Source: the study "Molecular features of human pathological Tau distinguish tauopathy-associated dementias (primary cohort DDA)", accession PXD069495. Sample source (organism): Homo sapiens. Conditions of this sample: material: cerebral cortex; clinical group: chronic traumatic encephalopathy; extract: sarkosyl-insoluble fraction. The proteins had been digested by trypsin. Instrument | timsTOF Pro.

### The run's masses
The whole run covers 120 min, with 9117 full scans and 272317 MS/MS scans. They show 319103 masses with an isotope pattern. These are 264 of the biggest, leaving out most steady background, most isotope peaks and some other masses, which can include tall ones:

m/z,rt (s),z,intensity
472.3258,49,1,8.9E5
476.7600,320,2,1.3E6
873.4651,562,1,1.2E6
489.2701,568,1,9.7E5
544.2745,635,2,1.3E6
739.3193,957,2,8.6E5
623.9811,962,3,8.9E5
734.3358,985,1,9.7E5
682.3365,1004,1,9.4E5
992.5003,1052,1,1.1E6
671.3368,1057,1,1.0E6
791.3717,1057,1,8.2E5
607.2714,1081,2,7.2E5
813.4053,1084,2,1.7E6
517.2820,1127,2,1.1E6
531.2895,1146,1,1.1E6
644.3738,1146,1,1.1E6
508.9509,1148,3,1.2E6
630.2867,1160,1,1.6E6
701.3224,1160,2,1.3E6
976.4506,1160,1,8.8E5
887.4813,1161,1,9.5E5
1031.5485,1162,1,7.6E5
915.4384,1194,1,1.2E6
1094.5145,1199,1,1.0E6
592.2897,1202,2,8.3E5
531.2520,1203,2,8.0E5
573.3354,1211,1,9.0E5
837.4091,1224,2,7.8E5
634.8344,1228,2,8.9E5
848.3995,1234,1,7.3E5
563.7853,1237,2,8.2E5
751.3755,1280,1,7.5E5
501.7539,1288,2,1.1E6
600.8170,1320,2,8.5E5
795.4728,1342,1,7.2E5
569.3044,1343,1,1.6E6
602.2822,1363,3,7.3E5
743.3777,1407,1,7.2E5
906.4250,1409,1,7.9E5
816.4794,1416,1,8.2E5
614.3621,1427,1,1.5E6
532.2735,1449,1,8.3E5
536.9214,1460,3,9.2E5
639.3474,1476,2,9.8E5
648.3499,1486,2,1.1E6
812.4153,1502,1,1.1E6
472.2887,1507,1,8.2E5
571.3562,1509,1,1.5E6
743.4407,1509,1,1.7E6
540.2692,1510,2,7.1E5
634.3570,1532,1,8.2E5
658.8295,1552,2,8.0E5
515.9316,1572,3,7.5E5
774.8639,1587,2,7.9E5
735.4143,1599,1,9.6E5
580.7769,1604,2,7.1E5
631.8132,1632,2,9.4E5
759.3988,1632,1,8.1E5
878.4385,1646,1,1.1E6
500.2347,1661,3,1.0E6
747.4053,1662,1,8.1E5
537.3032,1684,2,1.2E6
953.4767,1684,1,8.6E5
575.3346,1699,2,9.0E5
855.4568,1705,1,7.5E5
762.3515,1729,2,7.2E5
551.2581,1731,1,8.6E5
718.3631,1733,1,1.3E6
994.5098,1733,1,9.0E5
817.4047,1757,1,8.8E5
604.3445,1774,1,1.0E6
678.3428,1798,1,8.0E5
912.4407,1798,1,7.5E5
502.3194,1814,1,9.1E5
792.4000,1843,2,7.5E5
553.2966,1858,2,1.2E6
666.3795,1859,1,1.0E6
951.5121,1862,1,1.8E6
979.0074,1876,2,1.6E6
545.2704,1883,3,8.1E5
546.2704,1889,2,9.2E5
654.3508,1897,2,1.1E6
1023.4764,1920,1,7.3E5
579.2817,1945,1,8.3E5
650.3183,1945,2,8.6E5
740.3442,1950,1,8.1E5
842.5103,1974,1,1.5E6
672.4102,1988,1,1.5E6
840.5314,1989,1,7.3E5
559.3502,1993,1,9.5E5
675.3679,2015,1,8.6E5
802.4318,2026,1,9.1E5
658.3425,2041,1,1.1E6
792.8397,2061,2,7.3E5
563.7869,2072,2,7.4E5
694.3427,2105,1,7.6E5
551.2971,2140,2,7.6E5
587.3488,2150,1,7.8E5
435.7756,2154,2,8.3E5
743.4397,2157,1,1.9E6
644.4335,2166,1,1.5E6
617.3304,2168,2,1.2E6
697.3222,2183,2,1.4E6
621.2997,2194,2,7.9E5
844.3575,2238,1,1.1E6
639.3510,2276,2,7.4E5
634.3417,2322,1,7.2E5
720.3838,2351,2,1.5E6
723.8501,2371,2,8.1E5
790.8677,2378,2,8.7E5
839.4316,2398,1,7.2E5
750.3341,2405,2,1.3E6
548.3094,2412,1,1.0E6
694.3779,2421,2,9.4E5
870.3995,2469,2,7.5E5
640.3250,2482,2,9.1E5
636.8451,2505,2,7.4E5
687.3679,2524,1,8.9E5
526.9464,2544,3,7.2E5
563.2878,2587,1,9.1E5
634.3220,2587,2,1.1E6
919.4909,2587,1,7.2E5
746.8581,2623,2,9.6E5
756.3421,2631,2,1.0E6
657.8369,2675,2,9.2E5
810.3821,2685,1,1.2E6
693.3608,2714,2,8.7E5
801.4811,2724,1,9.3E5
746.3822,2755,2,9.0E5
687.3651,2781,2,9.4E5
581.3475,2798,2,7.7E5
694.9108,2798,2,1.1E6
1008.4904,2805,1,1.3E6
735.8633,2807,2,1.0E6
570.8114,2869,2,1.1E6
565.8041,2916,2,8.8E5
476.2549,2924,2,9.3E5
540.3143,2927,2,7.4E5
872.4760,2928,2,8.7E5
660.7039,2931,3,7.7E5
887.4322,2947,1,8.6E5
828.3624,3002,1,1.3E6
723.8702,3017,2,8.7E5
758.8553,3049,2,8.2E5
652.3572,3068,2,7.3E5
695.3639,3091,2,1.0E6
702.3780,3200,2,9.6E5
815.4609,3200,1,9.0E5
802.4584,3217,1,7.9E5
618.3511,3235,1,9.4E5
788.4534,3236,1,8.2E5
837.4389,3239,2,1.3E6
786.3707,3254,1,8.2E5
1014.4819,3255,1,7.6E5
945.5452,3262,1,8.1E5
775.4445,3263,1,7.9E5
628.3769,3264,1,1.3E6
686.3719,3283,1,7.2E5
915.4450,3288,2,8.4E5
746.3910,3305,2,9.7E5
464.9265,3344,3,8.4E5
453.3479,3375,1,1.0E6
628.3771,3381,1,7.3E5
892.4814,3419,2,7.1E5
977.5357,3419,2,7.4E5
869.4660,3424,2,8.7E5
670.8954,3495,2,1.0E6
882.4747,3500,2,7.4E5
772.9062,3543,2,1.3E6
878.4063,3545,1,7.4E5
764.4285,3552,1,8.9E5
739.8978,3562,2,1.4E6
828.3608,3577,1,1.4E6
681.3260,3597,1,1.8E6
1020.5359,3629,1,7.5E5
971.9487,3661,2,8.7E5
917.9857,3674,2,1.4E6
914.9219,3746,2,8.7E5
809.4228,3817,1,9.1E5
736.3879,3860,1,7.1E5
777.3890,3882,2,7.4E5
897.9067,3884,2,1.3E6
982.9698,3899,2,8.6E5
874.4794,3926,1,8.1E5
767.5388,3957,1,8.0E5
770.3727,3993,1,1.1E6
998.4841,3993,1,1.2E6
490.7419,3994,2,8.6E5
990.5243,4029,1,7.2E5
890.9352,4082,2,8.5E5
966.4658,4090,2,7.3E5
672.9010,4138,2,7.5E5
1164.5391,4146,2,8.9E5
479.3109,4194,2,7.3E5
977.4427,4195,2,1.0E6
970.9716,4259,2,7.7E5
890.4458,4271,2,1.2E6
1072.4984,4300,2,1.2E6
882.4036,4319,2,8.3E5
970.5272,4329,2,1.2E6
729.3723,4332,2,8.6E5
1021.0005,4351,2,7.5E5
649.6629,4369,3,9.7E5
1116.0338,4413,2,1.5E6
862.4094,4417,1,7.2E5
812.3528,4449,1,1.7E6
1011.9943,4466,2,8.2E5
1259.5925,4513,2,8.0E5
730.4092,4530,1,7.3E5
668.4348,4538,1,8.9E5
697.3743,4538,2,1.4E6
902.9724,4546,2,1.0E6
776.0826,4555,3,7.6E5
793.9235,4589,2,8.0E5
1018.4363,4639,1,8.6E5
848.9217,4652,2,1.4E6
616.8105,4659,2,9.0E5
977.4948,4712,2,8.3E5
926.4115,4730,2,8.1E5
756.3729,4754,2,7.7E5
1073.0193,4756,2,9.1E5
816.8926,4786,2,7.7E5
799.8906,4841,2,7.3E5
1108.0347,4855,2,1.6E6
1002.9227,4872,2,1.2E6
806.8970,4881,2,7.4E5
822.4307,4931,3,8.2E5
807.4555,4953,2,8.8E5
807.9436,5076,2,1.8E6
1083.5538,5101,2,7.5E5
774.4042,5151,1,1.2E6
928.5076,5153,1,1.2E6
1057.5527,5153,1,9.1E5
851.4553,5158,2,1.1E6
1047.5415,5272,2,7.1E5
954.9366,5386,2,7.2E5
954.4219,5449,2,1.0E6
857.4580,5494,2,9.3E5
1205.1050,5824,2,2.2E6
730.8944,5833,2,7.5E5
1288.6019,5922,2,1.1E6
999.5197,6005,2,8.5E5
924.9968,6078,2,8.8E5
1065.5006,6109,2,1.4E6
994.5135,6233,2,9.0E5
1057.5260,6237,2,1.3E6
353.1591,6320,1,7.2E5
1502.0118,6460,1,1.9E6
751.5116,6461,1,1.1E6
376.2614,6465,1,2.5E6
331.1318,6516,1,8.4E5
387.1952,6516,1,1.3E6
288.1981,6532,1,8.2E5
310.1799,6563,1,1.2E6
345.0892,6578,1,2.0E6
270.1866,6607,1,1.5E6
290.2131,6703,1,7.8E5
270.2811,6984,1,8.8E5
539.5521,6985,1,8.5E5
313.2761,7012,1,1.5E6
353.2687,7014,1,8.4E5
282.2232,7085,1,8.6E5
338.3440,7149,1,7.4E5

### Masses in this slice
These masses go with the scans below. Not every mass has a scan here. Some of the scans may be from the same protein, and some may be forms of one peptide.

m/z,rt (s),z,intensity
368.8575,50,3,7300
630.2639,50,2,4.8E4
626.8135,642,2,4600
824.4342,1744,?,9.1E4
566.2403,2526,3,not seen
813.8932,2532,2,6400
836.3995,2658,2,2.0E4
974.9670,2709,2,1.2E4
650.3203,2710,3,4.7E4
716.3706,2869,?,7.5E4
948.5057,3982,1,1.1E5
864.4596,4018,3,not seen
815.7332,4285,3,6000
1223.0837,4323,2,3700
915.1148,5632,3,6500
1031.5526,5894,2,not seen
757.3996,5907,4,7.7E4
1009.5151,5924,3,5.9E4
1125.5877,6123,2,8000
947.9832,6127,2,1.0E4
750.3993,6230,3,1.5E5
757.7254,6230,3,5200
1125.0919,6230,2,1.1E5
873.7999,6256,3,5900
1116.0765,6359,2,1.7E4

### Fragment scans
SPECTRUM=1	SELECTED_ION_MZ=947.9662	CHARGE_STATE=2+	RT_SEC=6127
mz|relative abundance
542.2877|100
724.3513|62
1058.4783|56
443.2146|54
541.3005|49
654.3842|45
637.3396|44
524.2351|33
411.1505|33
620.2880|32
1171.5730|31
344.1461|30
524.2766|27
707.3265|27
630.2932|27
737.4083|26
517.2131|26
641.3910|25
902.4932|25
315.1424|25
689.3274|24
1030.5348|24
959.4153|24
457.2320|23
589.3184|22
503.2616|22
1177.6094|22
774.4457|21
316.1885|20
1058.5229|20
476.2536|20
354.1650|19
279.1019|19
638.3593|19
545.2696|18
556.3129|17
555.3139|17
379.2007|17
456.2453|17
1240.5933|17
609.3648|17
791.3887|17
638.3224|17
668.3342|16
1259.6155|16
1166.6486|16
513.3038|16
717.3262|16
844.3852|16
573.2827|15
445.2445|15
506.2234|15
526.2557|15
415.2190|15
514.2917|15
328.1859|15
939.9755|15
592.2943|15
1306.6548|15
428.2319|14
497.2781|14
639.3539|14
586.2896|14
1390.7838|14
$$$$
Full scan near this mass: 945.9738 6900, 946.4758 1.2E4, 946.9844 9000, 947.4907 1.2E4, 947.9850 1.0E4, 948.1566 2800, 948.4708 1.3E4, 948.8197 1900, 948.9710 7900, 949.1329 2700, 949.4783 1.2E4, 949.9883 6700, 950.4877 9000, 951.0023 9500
Annotated peaks:
ion	m/z
y3 +DNY	411.15
y4 +L	524.24
y6 +SL	724.35
b4	443.21
b5 +V	542.29
b7 +C[+71.0371]Q	844.39
b8 +D	959.42
b9 +V	1058.48
b10 +L	1171.57
y2-NH3	279.10
y4-H2O	506.22
y5-NH3	620.29
y6-NH3	707.33
b3-H2O	354.17
b5-H2O	524.28
b11-H2O	1240.59
a4	415.22
internal DVL	328.19
internal QDVL	456.25
What it could be: {"ELEAVC[+71.0371]QDVLSLLDNY": "99%"}

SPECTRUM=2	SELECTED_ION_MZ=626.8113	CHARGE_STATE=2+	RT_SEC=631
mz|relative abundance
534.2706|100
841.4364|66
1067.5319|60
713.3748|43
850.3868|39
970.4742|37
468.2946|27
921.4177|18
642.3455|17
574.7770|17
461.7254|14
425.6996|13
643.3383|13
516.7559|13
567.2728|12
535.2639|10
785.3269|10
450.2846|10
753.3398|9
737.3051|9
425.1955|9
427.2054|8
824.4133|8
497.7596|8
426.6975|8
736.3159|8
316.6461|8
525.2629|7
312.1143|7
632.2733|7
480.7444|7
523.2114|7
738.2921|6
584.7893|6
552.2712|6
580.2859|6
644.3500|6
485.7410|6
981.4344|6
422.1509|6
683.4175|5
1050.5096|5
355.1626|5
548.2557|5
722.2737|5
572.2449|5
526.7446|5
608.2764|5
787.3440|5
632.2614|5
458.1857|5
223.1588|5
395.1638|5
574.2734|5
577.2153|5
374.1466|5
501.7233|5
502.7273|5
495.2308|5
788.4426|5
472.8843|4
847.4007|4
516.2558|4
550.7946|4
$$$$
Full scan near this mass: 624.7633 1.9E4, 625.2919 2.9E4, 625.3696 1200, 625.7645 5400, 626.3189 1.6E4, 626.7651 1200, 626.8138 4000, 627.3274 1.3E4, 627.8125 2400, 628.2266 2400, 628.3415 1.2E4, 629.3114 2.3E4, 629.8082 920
Annotated peaks:
ion	m/z
y4	468.29
y5 +C[+71.0371]	642.35
y6 +A	713.37
y7 +Q	841.44
y8 +E	970.47
y8++	485.74
y9 +P	1067.53
y9++	534.27
b7	785.33
y4-H2O	450.28
y7-NH3	824.41
y9-NH3	1050.51
y9-H2O++	525.26
b5-NH3	523.21
internal C[+71.0371]H	312.11
internal PEQ	355.16
internal C[+71.0371]HL	425.20
internal PEQAC[+71.0371]H	737.31
What it could be: {"NAPEQAC[+71.0371]HLAK": "99%"}

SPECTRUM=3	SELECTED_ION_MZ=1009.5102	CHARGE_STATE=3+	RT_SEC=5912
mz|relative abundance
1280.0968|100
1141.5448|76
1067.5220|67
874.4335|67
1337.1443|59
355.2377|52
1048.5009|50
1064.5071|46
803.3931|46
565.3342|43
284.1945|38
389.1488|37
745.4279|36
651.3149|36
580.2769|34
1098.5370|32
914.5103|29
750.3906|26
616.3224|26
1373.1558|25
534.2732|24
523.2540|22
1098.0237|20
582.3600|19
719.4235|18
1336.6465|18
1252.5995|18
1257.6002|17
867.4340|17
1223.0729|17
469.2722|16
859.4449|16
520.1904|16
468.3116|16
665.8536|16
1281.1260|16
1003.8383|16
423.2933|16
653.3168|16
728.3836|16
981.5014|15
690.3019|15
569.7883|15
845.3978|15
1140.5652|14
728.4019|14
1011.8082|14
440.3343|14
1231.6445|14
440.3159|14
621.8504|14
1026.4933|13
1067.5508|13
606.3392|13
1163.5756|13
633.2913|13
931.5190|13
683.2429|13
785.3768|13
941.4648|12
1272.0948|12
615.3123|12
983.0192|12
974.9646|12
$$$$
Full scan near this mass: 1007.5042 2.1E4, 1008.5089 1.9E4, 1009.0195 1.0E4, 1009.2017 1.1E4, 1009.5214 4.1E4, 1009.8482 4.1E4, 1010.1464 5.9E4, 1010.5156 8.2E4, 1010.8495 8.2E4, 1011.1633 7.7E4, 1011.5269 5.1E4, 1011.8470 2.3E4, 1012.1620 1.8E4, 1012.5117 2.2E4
Annotated peaks:
ion	m/z
y9	1067.52
y9++	534.27
y10++ +A	569.79
y11 +N	1252.60
y16++	974.96
y17++ +F	1048.50
y18++ +V	1098.02
y19++ +S	1141.54
y20++ +Y	1223.07
y21++ +N	1280.10
y22++ +L	1336.65
b3 +LGL	284.19
b4 +A	355.24
b5 +L	468.31
b6 +N	582.36
b7 +Y	745.43
b9 +SV	931.52
y14-NH3++	803.39
b6-NH3	565.33
b7-NH3	728.40
b9-NH3	914.51
p-NH3+++	1003.84
What it could be: {"LGLALNYSVFYYEIQNAPEQAC[+71.0371]HLAK": "90%"}
Probably mixed in: VSM[+15.9949]ELGGLAPFIVFDSANVDQAVAGAM[+15.9949]ASK [z=3] - y5 523.25, y6 580.28, b6 633.29, y7 651.31, b9 874.43, y11 1064.51, y12 1163.58

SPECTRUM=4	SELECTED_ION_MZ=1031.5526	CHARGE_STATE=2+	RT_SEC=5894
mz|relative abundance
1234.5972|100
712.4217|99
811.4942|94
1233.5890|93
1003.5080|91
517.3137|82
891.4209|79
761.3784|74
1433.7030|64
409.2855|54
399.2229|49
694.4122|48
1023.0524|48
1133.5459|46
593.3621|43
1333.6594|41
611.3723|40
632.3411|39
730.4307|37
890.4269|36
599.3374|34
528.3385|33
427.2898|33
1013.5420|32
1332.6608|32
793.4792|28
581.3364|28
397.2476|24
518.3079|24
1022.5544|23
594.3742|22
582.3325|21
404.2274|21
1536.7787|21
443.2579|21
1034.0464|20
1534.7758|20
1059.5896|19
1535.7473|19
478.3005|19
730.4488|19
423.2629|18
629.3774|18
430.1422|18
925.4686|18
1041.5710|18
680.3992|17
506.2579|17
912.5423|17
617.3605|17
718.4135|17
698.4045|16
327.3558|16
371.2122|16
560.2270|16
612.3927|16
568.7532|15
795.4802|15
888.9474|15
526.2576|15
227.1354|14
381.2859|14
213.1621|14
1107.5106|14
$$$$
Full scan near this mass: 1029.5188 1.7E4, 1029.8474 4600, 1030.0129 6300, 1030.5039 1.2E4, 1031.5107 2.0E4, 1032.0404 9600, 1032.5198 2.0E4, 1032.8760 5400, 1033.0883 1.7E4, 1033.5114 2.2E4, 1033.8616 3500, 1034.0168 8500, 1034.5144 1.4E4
Annotated peaks:
ion	m/z
y4	404.23
y5 +L	517.31
y6 +D	632.34
y7 +E	761.38
y8 +E	890.43
y9 +L	1003.51
y11 +TE	1233.59
y12 +V	1332.66
y13 +T	1433.70
y14 +T	1534.78
y17++ +TLT	925.47
b2 +LV	213.16
b4 +TL	427.29
b5 +T	528.34
b6 +T	629.38
b7 +T	730.43
b10 +VTE	1059.59
b4-H2O	409.29
b6-H2O	611.37
b7-H2O	712.42
b8-H2O	811.49
b9-H2O	912.54
b10-H2O	1041.57
p-H2O++	1022.55
p-NH3++	1023.05
y11 isotope	1234.60
y12 isotope	1333.66
What it could be: {"LVTLTTTVTELEEDLGTAR": "99%"}

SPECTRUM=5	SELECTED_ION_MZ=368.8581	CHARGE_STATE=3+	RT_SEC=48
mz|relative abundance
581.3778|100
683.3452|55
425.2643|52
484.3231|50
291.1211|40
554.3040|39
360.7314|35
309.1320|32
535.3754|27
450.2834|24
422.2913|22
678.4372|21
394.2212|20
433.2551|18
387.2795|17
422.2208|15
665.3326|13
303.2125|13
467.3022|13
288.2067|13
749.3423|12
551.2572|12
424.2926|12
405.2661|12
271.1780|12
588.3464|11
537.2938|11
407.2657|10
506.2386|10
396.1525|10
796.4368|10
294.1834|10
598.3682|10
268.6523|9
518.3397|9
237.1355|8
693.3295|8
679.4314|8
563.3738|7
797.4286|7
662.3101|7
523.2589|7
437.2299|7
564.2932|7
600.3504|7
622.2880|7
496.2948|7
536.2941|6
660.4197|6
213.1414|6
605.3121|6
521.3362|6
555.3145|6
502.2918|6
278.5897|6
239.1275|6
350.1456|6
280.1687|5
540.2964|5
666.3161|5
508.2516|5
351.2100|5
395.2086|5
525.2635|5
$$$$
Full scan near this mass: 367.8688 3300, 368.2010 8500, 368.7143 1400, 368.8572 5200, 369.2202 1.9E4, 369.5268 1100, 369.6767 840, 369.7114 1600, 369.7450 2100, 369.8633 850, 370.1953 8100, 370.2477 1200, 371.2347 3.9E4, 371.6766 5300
Annotated peaks:
ion	m/z
y2 +LR	288.21
y3 +H	425.26
y4 +E	554.30
y5 +E	683.35
y6 +I	796.44
b3 +HGN	309.13
b4 +I	422.22
b5 +E	551.26
y2-NH3	271.18
y4-H2O	536.29
y4-H2O++	268.65
y5-H2O	665.33
y5-NH3	666.32
b3-H2O	291.12
a4	394.22
internal EEH	396.15
What it could be: {"HGNIEEHLR": "99%"}

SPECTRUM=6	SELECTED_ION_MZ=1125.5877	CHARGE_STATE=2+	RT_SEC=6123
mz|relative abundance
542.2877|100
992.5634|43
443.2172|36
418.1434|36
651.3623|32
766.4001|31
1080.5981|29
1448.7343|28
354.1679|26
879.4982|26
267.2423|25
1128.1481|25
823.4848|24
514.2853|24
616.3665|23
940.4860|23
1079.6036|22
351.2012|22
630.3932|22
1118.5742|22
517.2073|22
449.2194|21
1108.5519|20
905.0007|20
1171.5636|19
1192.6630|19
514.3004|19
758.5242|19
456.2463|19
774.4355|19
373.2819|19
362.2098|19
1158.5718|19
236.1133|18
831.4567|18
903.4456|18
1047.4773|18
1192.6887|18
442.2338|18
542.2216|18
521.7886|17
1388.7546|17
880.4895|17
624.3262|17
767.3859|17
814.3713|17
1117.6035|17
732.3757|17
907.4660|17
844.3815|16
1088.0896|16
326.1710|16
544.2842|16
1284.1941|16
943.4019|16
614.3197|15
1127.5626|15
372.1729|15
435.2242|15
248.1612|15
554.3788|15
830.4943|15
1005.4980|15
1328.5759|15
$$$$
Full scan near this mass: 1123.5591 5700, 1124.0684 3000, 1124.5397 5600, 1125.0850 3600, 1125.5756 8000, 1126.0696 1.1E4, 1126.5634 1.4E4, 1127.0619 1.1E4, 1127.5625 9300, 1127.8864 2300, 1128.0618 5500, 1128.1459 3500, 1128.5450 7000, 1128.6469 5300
Relative to scan 1, this peptide measures about 355.24 Da heavier. Recurring here: scan 1's b4, b5, b7 and b10. Moved by the same mass: scan 1's y3 to 766.40 (y6 here), y4 to 879.50 (y7 here), y6 to 1079.60 (y9 here).
Annotated peaks:
ion	m/z
y3 +LIK	373.28
y5 +N[+0.9840]Y	651.36
y6 +D	766.40
y7 +L	879.50
y8 +L	992.56
y9 +S	1079.60
y10 +L	1192.69
b3 +ELE	372.17
b4 +A	443.22
b5 +V	542.29
b7 +C[+71.0371]Q	844.38
b10 +DVL	1171.56
y12-H2O	1388.75
b3-H2O	354.17
a5	514.29
internal C[+71.0371]QD	418.14
internal QDVL	456.25
internal VC[+71.0371]QD	517.21
y9 isotope	1080.60
What it could be: {"ELEAVC[+71.0371]QDVLSLLDN[+0.9840]YLIK": "90%"}

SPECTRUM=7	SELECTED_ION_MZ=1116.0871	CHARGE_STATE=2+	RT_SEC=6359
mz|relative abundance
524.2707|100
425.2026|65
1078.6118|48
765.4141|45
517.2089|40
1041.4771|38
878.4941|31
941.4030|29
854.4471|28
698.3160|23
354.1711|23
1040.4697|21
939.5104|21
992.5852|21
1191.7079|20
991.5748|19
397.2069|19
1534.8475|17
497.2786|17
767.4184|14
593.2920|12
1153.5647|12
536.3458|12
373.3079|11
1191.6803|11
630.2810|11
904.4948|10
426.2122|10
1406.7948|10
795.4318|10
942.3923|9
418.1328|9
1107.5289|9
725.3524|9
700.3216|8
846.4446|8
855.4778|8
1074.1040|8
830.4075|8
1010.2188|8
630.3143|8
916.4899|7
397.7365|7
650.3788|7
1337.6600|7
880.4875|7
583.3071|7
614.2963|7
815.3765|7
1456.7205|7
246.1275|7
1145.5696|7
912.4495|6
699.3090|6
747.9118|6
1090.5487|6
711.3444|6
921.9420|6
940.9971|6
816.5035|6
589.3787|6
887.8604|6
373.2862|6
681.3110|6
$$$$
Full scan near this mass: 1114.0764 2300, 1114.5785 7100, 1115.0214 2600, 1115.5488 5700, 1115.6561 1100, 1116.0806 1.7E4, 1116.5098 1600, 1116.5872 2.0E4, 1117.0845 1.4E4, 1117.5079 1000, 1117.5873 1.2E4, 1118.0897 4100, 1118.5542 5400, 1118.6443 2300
Annotated peaks:
ion	m/z
y3 +LIK	373.29
y4 +Y	536.35
y5 +N	650.38
y6 +D	765.41
y7 +L	878.49
y8 +L	991.57
y9 +S	1078.61
y10 +L	1191.71
y13++ +QDV	767.42
y14++ +C[+71.0371]	854.45
y16++ +AV	939.51
b3 +[-18.0106]-ELE	354.17
b4 +A	425.20
b5 +V	524.27
b6 +C[+71.0371]	698.32
b8 +QD	941.40
b9 +V	1040.47
b10 +L	1153.56
a4	397.21
internal VC[+71.0371]QD	517.21
y8 isotope	992.59
What it could be: {"[-18.0106]-ELEAVC[+71.0371]QDVLSLLDNYLIK": "75%", "none of these": "25%"}

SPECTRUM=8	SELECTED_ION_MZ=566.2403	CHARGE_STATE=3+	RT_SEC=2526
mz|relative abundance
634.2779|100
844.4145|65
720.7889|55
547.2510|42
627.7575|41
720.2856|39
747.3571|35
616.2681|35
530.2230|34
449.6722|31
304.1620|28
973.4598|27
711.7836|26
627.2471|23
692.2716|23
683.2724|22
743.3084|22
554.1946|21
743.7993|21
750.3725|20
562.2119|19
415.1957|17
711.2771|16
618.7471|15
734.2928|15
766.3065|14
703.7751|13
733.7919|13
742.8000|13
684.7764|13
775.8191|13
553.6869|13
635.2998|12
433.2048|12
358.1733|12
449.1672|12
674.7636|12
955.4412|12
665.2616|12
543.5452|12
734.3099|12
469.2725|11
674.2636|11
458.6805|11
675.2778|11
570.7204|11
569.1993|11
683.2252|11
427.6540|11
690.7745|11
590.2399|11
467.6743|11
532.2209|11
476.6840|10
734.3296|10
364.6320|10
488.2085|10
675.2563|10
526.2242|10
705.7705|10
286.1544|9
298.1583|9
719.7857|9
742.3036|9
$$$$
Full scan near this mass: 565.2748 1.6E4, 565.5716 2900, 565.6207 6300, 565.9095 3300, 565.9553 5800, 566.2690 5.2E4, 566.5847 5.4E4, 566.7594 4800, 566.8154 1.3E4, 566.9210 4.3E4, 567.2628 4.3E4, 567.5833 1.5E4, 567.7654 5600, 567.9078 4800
Annotated peaks:
ion	m/z
y2 +ER	304.16
y3 +E	433.20
y4 +N	547.25
y5 +S	634.28
y6 +L	747.36
y7 +P	844.41
y9++ +NE[+52.9115]	570.72
y10++ +L	627.25
y12++ +TE	742.30
y2-H2O	286.15
y3-H2O	415.20
y4-NH3	530.22
y5-H2O	616.27
y10-NH3++	618.75
y11-NH3++	683.27
y12-NH3++	733.79
y12-NH3++ isotope	734.29
y12++ isotope	742.80
y12++ 2nd isotope	743.31
What it could be: {"NVTELNEPLSNEER with an iron(III) ion in place of three protons (+52.911 Da) (unlocalised)": "90%"}

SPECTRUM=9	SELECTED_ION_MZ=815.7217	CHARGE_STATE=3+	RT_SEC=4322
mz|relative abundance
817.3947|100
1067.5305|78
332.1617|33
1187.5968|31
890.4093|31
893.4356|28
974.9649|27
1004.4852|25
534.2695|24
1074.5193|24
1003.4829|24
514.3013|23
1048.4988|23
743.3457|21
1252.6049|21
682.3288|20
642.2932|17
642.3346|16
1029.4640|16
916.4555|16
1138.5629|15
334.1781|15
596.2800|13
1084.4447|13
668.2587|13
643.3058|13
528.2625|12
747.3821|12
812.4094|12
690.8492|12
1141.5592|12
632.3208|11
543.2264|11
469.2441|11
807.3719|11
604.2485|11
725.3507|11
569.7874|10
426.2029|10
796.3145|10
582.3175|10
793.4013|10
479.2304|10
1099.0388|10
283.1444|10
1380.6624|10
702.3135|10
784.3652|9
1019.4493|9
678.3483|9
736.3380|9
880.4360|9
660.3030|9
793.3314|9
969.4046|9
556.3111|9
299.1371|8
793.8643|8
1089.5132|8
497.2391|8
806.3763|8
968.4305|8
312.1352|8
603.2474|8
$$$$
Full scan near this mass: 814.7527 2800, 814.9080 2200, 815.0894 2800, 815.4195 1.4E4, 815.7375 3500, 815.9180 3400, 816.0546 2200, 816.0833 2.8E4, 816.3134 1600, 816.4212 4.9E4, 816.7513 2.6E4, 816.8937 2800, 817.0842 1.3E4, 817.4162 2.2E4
Compared with scan 3, the neutral mass is about 581.37 Da lighter. Shared peaks include scan 3's y9, y9++, y10++, y11, y16++, y17++ and y19++.
Annotated peaks:
ion	m/z
y5	642.33
y9	1067.53
y9++	534.27
y10 +A	1138.56
y10++	569.79
y11 +N	1252.60
y12 +Q	1380.66
y12++	690.85
y13++ +I	747.38
y15++ +YE	893.44
y16++ +Y	974.96
y17++ +F	1048.50
y19++ +SV	1141.56
b4	497.24
b5 +Y	660.30
y12-NH3++	682.33
y18-NH3++	1089.51
b3-H2O	332.16
b4-H2O	479.23
b5-H2O	642.29
a4	469.24
internal SVF	334.18
internal FYYE	603.25
What it could be: {"YSVFYYEIQNAPEQAC[+71.0371]HLAK": "99%"}

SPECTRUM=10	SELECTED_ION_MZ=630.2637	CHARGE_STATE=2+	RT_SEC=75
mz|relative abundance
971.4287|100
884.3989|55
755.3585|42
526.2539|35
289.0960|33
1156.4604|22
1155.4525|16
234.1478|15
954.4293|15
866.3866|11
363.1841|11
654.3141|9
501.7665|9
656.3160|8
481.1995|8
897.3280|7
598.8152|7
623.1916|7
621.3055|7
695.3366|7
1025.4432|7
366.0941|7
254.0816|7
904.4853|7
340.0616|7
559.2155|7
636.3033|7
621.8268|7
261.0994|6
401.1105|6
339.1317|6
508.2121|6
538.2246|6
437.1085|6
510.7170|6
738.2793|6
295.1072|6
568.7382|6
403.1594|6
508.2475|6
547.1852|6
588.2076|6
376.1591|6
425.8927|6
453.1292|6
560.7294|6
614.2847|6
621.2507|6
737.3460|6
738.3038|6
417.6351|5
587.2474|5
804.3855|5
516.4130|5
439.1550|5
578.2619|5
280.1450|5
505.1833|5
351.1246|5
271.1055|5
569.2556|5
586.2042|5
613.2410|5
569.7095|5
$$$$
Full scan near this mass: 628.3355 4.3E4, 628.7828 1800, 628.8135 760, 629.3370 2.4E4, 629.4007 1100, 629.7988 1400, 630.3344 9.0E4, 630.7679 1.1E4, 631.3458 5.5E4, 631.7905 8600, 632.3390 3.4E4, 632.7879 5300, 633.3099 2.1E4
Annotated peaks:
ion	m/z
y2 +SK	234.15
y3 +E	363.18
y4 +Y	526.25
y5 +Q	654.31
y6 +T	755.36
y7 +E	884.40
y8 +S	971.43
b2 +NC[+71.0371]	289.10
b7	897.33
y4-H2O	508.25
y5-H2O	636.30
y6-H2O	737.35
y7-H2O	866.39
b5-H2O	588.21
a2	261.10
p-H2O++	621.25
What it could be: {"NC[+71.0371]SETQYESK": "99%"}

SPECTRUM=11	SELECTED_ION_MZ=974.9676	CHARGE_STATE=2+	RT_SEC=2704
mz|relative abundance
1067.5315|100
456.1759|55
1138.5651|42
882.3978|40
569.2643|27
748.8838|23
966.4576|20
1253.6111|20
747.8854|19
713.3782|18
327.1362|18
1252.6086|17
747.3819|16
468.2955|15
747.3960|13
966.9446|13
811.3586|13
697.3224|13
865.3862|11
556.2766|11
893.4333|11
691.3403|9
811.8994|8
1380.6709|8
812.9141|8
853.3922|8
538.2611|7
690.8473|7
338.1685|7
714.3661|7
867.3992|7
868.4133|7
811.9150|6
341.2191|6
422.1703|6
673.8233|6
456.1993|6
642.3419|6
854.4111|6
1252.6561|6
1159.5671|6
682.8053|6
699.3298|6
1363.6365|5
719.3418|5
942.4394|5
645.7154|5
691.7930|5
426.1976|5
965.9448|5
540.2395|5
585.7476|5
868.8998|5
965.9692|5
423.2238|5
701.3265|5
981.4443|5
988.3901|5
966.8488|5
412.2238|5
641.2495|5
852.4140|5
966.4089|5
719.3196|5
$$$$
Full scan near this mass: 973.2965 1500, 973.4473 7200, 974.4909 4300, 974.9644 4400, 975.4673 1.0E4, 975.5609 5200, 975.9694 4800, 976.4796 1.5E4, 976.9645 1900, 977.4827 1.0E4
Relative to scan 9, the neutral mass is about 496.22 Da lighter. The peaks in common include scan 9's y5, y9, y10, y11, y12, y12++, y13++ and y15++.
Annotated peaks:
ion	m/z
y4	468.30
y5 +C[+71.0371]	642.34
y6 +A	713.38
y9 +PEQ	1067.53
y10 +A	1138.57
y11 +N	1252.61
y12 +Q	1380.67
y12++	690.85
y13++ +I	747.38
y14++ +E	811.90
y15++ +Y	893.43
b2 +YY	327.14
b3 +E	456.18
b4 +I	569.26
b5 +Q	697.32
b6 +N	811.36
b7 +A	882.40
y12-NH3	1363.64
b7-NH3	865.39
a7	854.41
p-H2O++	965.97
p-NH3++	966.46
internal APEQ	426.20
y13++ isotope	747.89
y11 isotope	1253.61
What it could be: {"YYEIQNAPEQAC[+71.0371]HLAK": "99%"}

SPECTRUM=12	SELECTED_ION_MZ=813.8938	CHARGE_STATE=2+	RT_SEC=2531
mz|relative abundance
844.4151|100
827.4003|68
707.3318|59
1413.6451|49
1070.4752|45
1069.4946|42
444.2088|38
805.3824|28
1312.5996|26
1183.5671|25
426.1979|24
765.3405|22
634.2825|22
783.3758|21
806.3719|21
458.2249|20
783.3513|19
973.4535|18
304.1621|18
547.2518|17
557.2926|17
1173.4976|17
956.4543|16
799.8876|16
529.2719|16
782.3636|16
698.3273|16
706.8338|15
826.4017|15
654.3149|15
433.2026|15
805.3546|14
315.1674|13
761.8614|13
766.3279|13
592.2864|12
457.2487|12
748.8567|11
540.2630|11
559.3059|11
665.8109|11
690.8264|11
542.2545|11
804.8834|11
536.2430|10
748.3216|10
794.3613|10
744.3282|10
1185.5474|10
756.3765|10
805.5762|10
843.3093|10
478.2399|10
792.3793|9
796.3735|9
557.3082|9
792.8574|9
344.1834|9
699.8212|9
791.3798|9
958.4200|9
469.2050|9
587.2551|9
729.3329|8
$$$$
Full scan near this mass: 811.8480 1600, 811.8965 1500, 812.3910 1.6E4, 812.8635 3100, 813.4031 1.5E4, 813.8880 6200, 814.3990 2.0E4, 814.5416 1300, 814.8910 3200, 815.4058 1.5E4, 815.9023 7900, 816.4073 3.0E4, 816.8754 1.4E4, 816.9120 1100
Compared with scan 8, the neutral mass is about 69.93 Da lighter. Recurring here: scan 8's y2, y3, y4, y5 and y7. Moved by the same mass, divided by the ion's charge: scan 8's y10++ to 592.29, y12++ to 707.33.
Annotated peaks:
ion	m/z
y2 +ER	304.16
y3 +E	433.20
y4 +N	547.25
y5 +S	634.28
y7 +PL	844.42
y8 +E	973.45
y9 +N[-17.0265]	1070.48
y10 +L	1183.57
y10++	592.29
y11 +E	1312.60
y12 +T	1413.65
y12++	707.33
b3 +NVT	315.17
b4 +E	444.21
b5 +L	557.29
b6 +N[-17.0265]	654.31
b7 +E	783.35
y7-H2O	826.40
y7-NH3	827.40
y12-H2O++	698.33
b4-H2O	426.20
b5-NH3	540.26
b7-H2O	765.34
b7-NH3	766.33
p-H2O++	804.88
p-NH3++	805.38
internal TEL	344.18
What it could be: {"NVTELN[-17.0265]EPLSNEER": "90%"}

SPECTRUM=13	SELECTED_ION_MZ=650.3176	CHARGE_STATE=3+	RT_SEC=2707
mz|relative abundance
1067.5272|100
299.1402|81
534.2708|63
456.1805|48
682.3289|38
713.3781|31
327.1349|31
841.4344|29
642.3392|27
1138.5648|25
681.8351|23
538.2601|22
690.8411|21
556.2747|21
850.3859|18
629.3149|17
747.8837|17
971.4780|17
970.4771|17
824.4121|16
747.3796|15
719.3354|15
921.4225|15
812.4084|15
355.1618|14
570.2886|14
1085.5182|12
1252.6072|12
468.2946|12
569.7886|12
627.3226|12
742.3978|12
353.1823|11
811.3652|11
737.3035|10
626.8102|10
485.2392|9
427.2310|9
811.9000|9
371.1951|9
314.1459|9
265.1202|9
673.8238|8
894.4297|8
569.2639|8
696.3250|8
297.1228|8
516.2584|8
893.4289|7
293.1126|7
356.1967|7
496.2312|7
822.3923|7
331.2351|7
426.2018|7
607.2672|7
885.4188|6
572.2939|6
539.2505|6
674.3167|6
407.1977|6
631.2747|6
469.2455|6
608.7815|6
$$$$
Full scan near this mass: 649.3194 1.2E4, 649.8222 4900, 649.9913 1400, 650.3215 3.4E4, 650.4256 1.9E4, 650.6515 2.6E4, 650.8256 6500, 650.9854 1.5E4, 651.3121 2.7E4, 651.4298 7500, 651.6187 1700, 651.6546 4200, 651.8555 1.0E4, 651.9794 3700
The same neutral mass as scan 11, at another charge and at about the same time. Recurring here: scan 11's y6, y9, y10, y11, y12++, y13++, y14++ and y15++.
Annotated peaks:
ion	m/z
y3 +LAK	331.24
y4 +H	468.29
y5 +C[+71.0371]	642.34
y6 +A	713.38
y7 +Q	841.43
y8 +E	970.48
y9 +P	1067.53
y9++	534.27
y10 +A	1138.56
y10++	569.79
y11 +N	1252.61
y11++	626.81
y12++ +Q	690.84
y13++ +I	747.38
y14++ +E	811.90
y15++ +Y	893.43
b2 +YY	327.13
b3 +E	456.18
b4 +I	569.26
b6 +QN	811.37
y7-NH3	824.41
y12-H2O++	681.84
y12-NH3++	682.33
a2	299.14
internal YE-CO	265.12
internal YE	293.11
internal QNA	314.15
internal EIQ-H2O	353.18
internal PEQ	355.16
internal IQN	356.20
internal EIQ	371.20
internal APEQ	426.20
internal IQNA	427.23
internal EIQN	485.24
internal AC[+71.0371]HL	496.23
internal PEQAC[+71.0371]H	737.30
y10++ isotope	570.29
y13++ isotope	747.88
y14++ isotope	812.41
y8 isotope	971.48
What it could be: {"YYEIQNAPEQAC[+71.0371]HLAK": "99%"}

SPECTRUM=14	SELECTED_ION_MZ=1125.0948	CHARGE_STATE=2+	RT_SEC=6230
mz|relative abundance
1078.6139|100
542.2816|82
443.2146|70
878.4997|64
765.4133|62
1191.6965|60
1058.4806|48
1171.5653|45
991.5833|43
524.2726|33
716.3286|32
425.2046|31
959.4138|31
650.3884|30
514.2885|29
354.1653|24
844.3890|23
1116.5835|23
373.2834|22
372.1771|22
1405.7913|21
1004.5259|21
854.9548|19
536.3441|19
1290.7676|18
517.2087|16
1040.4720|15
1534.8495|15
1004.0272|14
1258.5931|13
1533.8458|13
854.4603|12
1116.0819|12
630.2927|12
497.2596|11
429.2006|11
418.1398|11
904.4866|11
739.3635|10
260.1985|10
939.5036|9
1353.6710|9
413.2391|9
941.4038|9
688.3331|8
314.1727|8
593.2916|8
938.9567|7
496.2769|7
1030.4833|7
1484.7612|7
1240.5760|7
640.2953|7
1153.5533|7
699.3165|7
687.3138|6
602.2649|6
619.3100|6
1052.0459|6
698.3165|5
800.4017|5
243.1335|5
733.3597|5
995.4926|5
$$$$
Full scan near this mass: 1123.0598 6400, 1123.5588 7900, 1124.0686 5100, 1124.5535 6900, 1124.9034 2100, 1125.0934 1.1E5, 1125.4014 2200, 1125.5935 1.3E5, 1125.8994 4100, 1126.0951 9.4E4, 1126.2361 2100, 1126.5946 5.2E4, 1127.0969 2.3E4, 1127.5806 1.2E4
Against scan 6, this peptide measures about 0.99 Da lighter. Shared peaks include scan 6's b3, b4, b5, b7, b10 and y3. Moved by the same mass: scan 6's y5 to 650.39, y6 to 765.41, y7 to 878.50, y8 to 991.58, y9 to 1078.61.
Annotated peaks:
ion	m/z
y2 +IK	260.20
y3 +L	373.28
y4 +Y	536.34
y5 +N	650.39
y6 +D	765.41
y7 +L	878.50
y8 +L	991.58
y9 +S	1078.61
y10 +L	1191.70
y11 +V	1290.77
y12 +D	1405.79
y13 +Q	1533.85
y14++ +C[+71.0371]	854.46
y16++ +AV	939.50
y17++ +E	1004.03
b2 +EL	243.13
b3 +E	372.18
b4 +A	443.21
b5 +V	542.28
b6 +C[+71.0371]	716.33
b7 +Q	844.39
b8 +D	959.41
b9 +V	1058.48
b10 +L	1171.57
b11 +S	1258.59
b13 +LL	1484.76
y18-NH3++	1052.05
b3-H2O	354.17
b4-H2O	425.20
b5-H2O	524.27
b6-H2O	698.32
b8-H2O	941.40
b9-H2O	1040.47
b10-H2O	1153.55
b11-H2O	1240.58
b12-H2O	1353.67
a5	514.29
a6	688.33
a9	1030.48
p-H2O++	1116.08
p-NH3++	1116.58
internal LEA	314.17
internal LEAV	413.24
internal C[+71.0371]QD	418.14
internal VC[+71.0371]QD	517.21
y14++ isotope	854.95
y17++ isotope	1004.53
y13 isotope	1534.85
What it could be: {"ELEAVC[+71.0371]QDVLSLLDNYLIK": "99%"}

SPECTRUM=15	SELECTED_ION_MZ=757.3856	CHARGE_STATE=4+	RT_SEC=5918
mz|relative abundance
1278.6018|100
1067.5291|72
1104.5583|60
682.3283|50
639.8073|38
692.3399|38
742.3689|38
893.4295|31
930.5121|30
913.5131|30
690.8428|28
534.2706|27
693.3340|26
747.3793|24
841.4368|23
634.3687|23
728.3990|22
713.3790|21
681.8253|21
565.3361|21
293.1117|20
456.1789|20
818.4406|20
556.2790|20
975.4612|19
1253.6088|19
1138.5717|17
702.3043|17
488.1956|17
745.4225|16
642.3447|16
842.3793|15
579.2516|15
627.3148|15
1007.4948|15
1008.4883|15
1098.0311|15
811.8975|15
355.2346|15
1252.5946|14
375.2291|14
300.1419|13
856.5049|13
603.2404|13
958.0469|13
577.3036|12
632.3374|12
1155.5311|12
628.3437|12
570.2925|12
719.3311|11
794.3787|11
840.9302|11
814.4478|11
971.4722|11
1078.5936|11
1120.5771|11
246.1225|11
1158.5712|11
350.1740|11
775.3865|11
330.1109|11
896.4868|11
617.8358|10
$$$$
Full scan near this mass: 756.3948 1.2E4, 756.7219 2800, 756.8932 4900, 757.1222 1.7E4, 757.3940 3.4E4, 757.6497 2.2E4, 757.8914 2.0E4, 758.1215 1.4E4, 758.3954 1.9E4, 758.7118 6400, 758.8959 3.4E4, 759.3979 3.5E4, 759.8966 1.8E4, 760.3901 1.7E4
The same neutral mass as scan 3, at another charge and at about the same time. The peaks in common include scan 3's b4, b7, y9, y9++, y11 and y18++.
Annotated peaks:
ion	m/z
y5	642.34
y6 +A	713.38
y7 +Q	841.44
y9 +PE	1067.53
y9++	534.27
y10 +A	1138.57
y11 +N	1252.59
y12++ +Q	690.84
y13++ +I	747.38
y14++ +E	811.90
y15++ +Y	893.43
y18++ +VFY	1098.03
b4	355.23
b7 +LNY	745.42
b10 +SVF	1078.59
y10-H2O	1120.58
y12-H2O++	681.83
y12-NH3++	682.33
b6-NH3	565.34
b7-NH3	728.40
b8-H2O	814.45
b9-H2O	913.51
internal YSV	350.17
internal YYE	456.18
y11 isotope	1253.61
What it could be: {"LGLALNYSVFYYEIQNAPEQAC[+71.0371]HLAK": "99%"}

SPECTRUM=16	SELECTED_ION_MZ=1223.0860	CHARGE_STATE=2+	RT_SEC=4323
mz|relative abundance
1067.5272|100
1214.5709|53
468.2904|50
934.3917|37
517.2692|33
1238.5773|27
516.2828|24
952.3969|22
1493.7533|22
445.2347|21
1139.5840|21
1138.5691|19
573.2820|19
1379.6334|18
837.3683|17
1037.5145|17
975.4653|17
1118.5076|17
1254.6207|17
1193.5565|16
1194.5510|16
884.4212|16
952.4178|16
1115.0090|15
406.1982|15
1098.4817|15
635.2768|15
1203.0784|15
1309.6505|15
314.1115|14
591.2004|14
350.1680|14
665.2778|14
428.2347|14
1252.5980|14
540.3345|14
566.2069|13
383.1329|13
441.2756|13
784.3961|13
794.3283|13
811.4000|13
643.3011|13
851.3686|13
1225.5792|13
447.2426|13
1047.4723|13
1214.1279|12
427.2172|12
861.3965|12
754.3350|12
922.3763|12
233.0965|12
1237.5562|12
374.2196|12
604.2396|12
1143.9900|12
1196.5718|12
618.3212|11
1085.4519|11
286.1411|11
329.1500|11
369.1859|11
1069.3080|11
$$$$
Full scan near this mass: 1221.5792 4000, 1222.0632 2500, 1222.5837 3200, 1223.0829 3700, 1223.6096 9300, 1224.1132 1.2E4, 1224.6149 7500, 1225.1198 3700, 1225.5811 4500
Same neutral mass as scan 9, in a different charge state and at about the same time. Recurring here: scan 9's y9, y10 and y11.
Annotated peaks:
ion	m/z
y4	468.29
y9	1067.53
y10 +A	1138.57
y11 +N	1252.60
y13 +IQ	1493.75
b3 +YSV	350.17
b7	952.42
b9 +IQ	1193.56
y15-H2O++	884.42
b2-H2O	233.10
b7-H2O	934.39
b8-H2O	1047.47
p-NH3++	1214.57
internal YEI	406.20
b9 isotope	1194.55
What it could be: {"YSVFYYEIQNAPEQAC[+71.0371]HLAK": "70%", "none of these": "30%"}

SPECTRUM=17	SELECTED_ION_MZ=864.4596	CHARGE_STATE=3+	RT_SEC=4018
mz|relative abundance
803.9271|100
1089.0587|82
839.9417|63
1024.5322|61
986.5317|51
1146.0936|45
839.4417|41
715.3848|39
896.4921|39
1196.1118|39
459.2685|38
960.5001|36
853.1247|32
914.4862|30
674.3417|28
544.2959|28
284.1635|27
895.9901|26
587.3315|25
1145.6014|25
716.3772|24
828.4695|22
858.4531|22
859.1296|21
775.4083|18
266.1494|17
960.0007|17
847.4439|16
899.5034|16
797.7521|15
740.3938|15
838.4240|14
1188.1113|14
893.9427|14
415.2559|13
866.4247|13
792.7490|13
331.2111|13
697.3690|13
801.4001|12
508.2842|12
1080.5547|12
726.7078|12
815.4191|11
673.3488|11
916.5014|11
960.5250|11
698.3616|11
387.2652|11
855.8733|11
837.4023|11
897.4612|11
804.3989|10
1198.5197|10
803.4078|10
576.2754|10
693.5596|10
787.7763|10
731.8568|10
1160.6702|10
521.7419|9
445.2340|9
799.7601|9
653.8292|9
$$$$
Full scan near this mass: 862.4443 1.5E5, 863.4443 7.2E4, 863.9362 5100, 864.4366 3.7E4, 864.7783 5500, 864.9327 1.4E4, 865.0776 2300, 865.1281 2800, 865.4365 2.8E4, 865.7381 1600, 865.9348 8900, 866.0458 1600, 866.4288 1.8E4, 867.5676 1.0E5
Annotated peaks:
ion	m/z
y3 +GVR	331.21
y5 +GA	459.27
y6 +Q	587.33
y7 +Q	715.38
y8 +L	828.47
y9 +A	899.50
y10 +S	986.53
y15++	775.41
y16++ +G	803.93
y17++ +A	839.44
y18++ +L	895.99
y19++ +Q	960.00
y20++ +E	1024.53
y21++ +E	1089.06
y22++ +L	1145.60
y23++ +T	1196.11
y23+++	797.75
b4	415.26
b5 +E	544.30
b6 +E	673.35
b7 +Q	801.40
b8 +L	914.49
b15++	803.41
y7-NH3	698.36
y21-NH3++	1080.55
b3-H2O	284.16
b8-NH3	897.46
b16-NH3++	838.42
p-H2O+++	858.45
y17++ isotope	839.94
y18++ isotope	896.49
y19++ isotope	960.50
y22++ isotope	1146.09
What it could be: {"VTTLEEQLAGAHQQVSALQQGAGVR": "99%"}

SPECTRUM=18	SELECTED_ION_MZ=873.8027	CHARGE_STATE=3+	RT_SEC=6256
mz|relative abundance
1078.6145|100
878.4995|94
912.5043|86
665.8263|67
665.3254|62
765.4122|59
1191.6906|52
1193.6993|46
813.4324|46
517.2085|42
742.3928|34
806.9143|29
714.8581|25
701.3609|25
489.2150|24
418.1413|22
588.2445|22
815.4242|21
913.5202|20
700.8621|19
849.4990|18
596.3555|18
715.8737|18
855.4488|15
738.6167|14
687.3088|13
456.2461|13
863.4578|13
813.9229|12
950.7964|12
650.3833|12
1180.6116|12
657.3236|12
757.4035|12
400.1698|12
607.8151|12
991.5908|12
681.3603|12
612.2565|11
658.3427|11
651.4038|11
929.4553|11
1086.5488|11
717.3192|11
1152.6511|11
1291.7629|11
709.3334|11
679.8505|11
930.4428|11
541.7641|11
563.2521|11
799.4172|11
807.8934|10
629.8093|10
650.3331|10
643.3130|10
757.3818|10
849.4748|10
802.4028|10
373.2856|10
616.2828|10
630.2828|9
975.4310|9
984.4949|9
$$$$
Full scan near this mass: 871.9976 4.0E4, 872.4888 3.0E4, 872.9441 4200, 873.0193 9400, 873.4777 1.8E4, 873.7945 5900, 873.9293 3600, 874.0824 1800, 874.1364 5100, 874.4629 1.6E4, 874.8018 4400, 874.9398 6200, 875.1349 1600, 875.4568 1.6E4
Against scan 14, this peptide measures about 370.21 Da heavier. The peaks in common include scan 14's y3, y5, y6, y7, y8, y9 and y10. Shifted by that mass: that scan's b3 to 742.39 (b6 here), b4 to 813.43 (b7 here), b5 to 912.50 (b8 here), b6 to 1086.55 (b9 here).
Annotated peaks:
ion	m/z
y3 +LIK	373.29
y5 +NY	650.38
y6 +D	765.41
y7 +L	878.50
y8 +L	991.59
y9 +S	1078.61
y10 +L	1191.69
y10++	596.36
b6	742.39
b7 +A	813.43
b8 +V	912.50
b9 +C[+71.0371]	1086.55
b10++ +Q	607.82
b11++ +D	665.33
b12++ +V	714.86
b20++	1180.61
internal C[+71.0371]QD	418.14
internal QDVL	456.25
internal VC[+71.0371]QD	517.21
b11++ isotope	665.83
What it could be: {"IEKELEAVC[+71.0371]QDVLSLLDNYLIK": "99%"}

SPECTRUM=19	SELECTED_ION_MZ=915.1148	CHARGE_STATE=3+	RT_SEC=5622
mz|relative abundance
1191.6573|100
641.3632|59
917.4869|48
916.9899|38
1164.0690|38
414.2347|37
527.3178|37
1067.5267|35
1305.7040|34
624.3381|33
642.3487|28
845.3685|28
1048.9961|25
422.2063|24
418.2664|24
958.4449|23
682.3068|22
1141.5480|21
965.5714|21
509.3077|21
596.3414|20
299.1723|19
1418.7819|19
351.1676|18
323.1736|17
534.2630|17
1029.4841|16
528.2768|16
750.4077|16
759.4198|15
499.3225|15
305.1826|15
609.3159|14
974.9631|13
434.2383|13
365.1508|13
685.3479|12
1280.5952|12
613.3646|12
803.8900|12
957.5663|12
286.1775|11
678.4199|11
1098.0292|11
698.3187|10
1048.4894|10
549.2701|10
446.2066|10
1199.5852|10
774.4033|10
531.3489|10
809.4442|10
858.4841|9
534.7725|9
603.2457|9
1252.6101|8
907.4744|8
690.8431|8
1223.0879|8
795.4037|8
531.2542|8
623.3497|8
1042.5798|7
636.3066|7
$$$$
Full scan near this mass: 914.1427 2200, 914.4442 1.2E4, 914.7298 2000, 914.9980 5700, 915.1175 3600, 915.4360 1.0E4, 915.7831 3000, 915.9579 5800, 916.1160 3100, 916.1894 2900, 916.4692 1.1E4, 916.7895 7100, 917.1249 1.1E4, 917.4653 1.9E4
Relative to scan 3, this peptide measures about 283.19 Da lighter. Recurring here: that scan's y9, y9++, y11, y16++, y17++, y18++, y19++ and y20++. Shifted by that mass: scan 3's b6 to 299.17 (b3 here).
Annotated peaks:
ion	m/z
y5	642.35
y9	1067.53
y9++	534.26
y11 +NA	1252.61
y12++ +Q	690.84
y16++	974.96
y17++ +F	1048.49
y18++ +V	1098.03
y19++ +S	1141.55
y20++ +Y	1223.09
b3 +ALN	299.17
b5 +YS	549.27
b7 +VF	795.40
b5-H2O	531.25
y17++ isotope	1049.00
What it could be: {"ALNYSVFYYEIQNAPEQAC[+71.0371]HLAK": "90%"}

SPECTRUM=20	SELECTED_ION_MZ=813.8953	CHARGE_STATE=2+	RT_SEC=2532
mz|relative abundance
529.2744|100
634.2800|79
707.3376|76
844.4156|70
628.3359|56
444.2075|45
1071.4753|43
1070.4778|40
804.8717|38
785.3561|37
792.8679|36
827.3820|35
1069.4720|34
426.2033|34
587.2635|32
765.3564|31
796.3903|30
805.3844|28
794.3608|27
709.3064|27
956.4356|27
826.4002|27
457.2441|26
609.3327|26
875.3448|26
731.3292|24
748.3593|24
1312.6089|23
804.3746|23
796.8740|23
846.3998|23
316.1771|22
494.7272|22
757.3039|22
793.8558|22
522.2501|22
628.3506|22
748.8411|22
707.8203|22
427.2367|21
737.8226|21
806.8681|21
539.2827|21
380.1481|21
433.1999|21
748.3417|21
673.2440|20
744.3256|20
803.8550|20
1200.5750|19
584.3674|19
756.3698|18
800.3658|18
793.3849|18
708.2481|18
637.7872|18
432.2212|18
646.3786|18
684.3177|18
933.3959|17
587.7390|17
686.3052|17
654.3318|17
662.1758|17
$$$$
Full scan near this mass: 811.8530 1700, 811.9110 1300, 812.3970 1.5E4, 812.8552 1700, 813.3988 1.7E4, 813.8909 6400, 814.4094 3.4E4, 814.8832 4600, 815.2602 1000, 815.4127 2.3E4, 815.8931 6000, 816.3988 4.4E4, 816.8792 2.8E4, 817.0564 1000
Annotated peaks: none made
What it could be: unknown

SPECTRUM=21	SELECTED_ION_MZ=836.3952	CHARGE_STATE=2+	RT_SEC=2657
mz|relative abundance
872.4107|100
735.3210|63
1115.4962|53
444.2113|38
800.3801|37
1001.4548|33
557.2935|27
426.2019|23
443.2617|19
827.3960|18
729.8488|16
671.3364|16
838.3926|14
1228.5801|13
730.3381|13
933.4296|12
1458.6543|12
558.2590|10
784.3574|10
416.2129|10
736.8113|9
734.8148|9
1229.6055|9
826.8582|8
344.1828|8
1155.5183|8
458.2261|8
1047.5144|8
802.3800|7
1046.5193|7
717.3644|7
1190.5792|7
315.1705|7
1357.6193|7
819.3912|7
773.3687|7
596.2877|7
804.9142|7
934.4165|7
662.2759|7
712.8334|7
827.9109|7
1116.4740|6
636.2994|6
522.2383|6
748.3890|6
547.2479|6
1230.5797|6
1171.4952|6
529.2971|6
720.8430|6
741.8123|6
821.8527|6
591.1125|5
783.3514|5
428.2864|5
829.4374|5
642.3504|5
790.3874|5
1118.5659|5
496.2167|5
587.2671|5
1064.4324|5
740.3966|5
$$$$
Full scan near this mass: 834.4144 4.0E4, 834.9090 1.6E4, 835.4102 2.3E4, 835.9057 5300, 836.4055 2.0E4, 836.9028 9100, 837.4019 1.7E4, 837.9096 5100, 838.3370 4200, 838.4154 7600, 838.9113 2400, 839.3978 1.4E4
Compared with scan 12, the neutral mass is about 45.00 Da heavier. Shared peaks include scan 12's b3, b4, b5 and y4. Moved by the same mass: that scan's y9 to 1115.50, y10 to 1228.58, y11 to 1357.62.
Annotated peaks:
ion	m/z
y4	547.25
y5 +S[+27.9949]	662.28
y7 +PL	872.41
y8 +E	1001.45
y9 +N	1115.50
y9++	558.26
y10 +L	1228.58
y11 +E	1357.62
b3 +NVT	315.17
b4 +E	444.21
b5 +L	557.29
b6 +N	671.34
b7 +E	800.38
b4-H2O	426.20
b7-NH3	783.35
a4	416.21
a5	529.30
p-H2O++	827.40
internal TEL	344.18
internal TELN	458.23
What it could be: {"NVTELNEPLS[+27.9949]NEER": "90%"}

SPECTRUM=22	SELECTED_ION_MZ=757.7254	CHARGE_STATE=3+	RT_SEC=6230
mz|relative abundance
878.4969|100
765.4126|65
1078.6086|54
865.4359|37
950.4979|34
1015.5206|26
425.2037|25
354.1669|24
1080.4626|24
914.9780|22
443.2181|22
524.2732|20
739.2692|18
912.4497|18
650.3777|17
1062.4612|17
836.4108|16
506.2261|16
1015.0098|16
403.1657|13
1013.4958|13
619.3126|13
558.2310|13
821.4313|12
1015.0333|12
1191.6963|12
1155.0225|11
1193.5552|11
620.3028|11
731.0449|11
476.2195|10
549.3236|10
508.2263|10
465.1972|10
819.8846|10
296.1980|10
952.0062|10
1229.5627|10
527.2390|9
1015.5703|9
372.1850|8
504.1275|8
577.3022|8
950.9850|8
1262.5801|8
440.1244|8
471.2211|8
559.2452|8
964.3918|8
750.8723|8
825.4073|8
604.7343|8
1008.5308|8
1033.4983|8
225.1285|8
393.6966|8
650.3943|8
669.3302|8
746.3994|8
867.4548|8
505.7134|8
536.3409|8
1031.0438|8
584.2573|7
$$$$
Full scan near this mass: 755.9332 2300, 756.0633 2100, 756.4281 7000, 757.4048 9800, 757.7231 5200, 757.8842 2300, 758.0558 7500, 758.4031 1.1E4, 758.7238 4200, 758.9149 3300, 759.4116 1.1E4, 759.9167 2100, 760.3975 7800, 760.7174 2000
Compared with scan 14, this peptide measures about 21.98 Da heavier. Recurring here: that scan's b4, y4, y5, y6, y7, y9 and y10. Shifted by that mass, divided by the ion's charge: that scan's b9 to 1080.46, b10 to 1193.56, y14++ to 865.44, y16++ to 950.50, y17++ to 1015.01.
Annotated peaks:
ion	m/z
y4	536.34
y5 +N	650.39
y6 +D	765.41
y7 +L	878.50
y9 +SL	1078.61
y10 +L	1191.70
y14++	865.44
y15++ +V	914.98
y16++ +A	950.50
y17++ +E	1015.01
b4	443.22
b9	1080.46
b10 +L	1193.56
b3-H2O	354.17
b4-H2O	425.20
b5-H2O	524.27
b9-H2O	1062.46
b11-H2O	1262.58
internal LDNY	506.23
What it could be: {"ELEAVC[+71.0371]QDVLSLLDNYLIK with a sodium ion in place of a proton (+21.982 Da) (unlocalised)": "90%"}

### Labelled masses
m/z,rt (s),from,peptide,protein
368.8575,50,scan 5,HGNIEEHLR,PPFIA4
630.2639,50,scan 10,NC[+71.0371]SETQYESK,YWHAG
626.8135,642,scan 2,NAPEQAC[+71.0371]HLAK,YWHAG
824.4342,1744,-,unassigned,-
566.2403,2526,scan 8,NVTELNEPLSNEER with an iron(III) ion in place of three protons (+52.911 Da); the site is not settled,YWHAG
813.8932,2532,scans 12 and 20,NVTELN[-17.0265]EPLSNEER,YWHAG
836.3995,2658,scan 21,NVTELNEPLS[+27.9949]NEER,YWHAG
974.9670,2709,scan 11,YYEIQNAPEQAC[+71.0371]HLAK,YWHAG
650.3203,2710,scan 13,YYEIQNAPEQAC[+71.0371]HLAK,YWHAG
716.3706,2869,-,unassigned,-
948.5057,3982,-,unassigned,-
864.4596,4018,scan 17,VTTLEEQLAGAHQQVSALQQGAGVR,PPFIA4
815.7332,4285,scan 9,YSVFYYEIQNAPEQAC[+71.0371]HLAK,YWHAG
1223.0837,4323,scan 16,YSVFYYEIQNAPEQAC[+71.0371]HLAK (uncertain),"YWHAG, if the peptide is right"
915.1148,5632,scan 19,ALNYSVFYYEIQNAPEQAC[+71.0371]HLAK,YWHAG
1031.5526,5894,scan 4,LVTLTTTVTELEEDLGTAR,PPFIA4
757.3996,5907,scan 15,LGLALNYSVFYYEIQNAPEQAC[+71.0371]HLAK,YWHAG
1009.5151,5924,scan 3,LGLALNYSVFYYEIQNAPEQAC[+71.0371]HLAK,YWHAG
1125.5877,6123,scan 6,ELEAVC[+71.0371]QDVLSLLDN[+0.9840]YLIK,YWHAG
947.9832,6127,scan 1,ELEAVC[+71.0371]QDVLSLLDNY,YWHAG
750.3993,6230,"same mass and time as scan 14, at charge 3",ELEAVC[+71.0371]QDVLSLLDNYLIK,YWHAG
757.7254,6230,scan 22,"ELEAVC[+71.0371]QDVLSLLDNYLIK and a sodium ion in place of a proton (+21.982 Da), position not fixed by the fragments",YWHAG
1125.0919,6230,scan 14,ELEAVC[+71.0371]QDVLSLLDNYLIK,YWHAG
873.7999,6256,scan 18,IEKELEAVC[+71.0371]QDVLSLLDNYLIK,YWHAG
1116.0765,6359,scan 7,[-18.0106]-ELEAVC[+71.0371]QDVLSLLDNYLIK (uncertain),"YWHAG, if the peptide is right"

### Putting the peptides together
- Scans 1, 2, 3, 6, 8, 9, 10, 11, 12, 13, 14, 15, 18, 19, 21 and 22: 10 peptides of 14-3-3 protein gamma (YWHAG, P61981). These scans cover residues 29-42, 89-120 and 173-198 of its 247 residues. Scans 7 and 16 may belong here too.
- Scans 4, 5 and 17: 3 peptides of Liprin-alpha-4 (PPFIA4, O75335). These scans cover residues 179-203, 249-267 and 385-393 of its 1185 residues.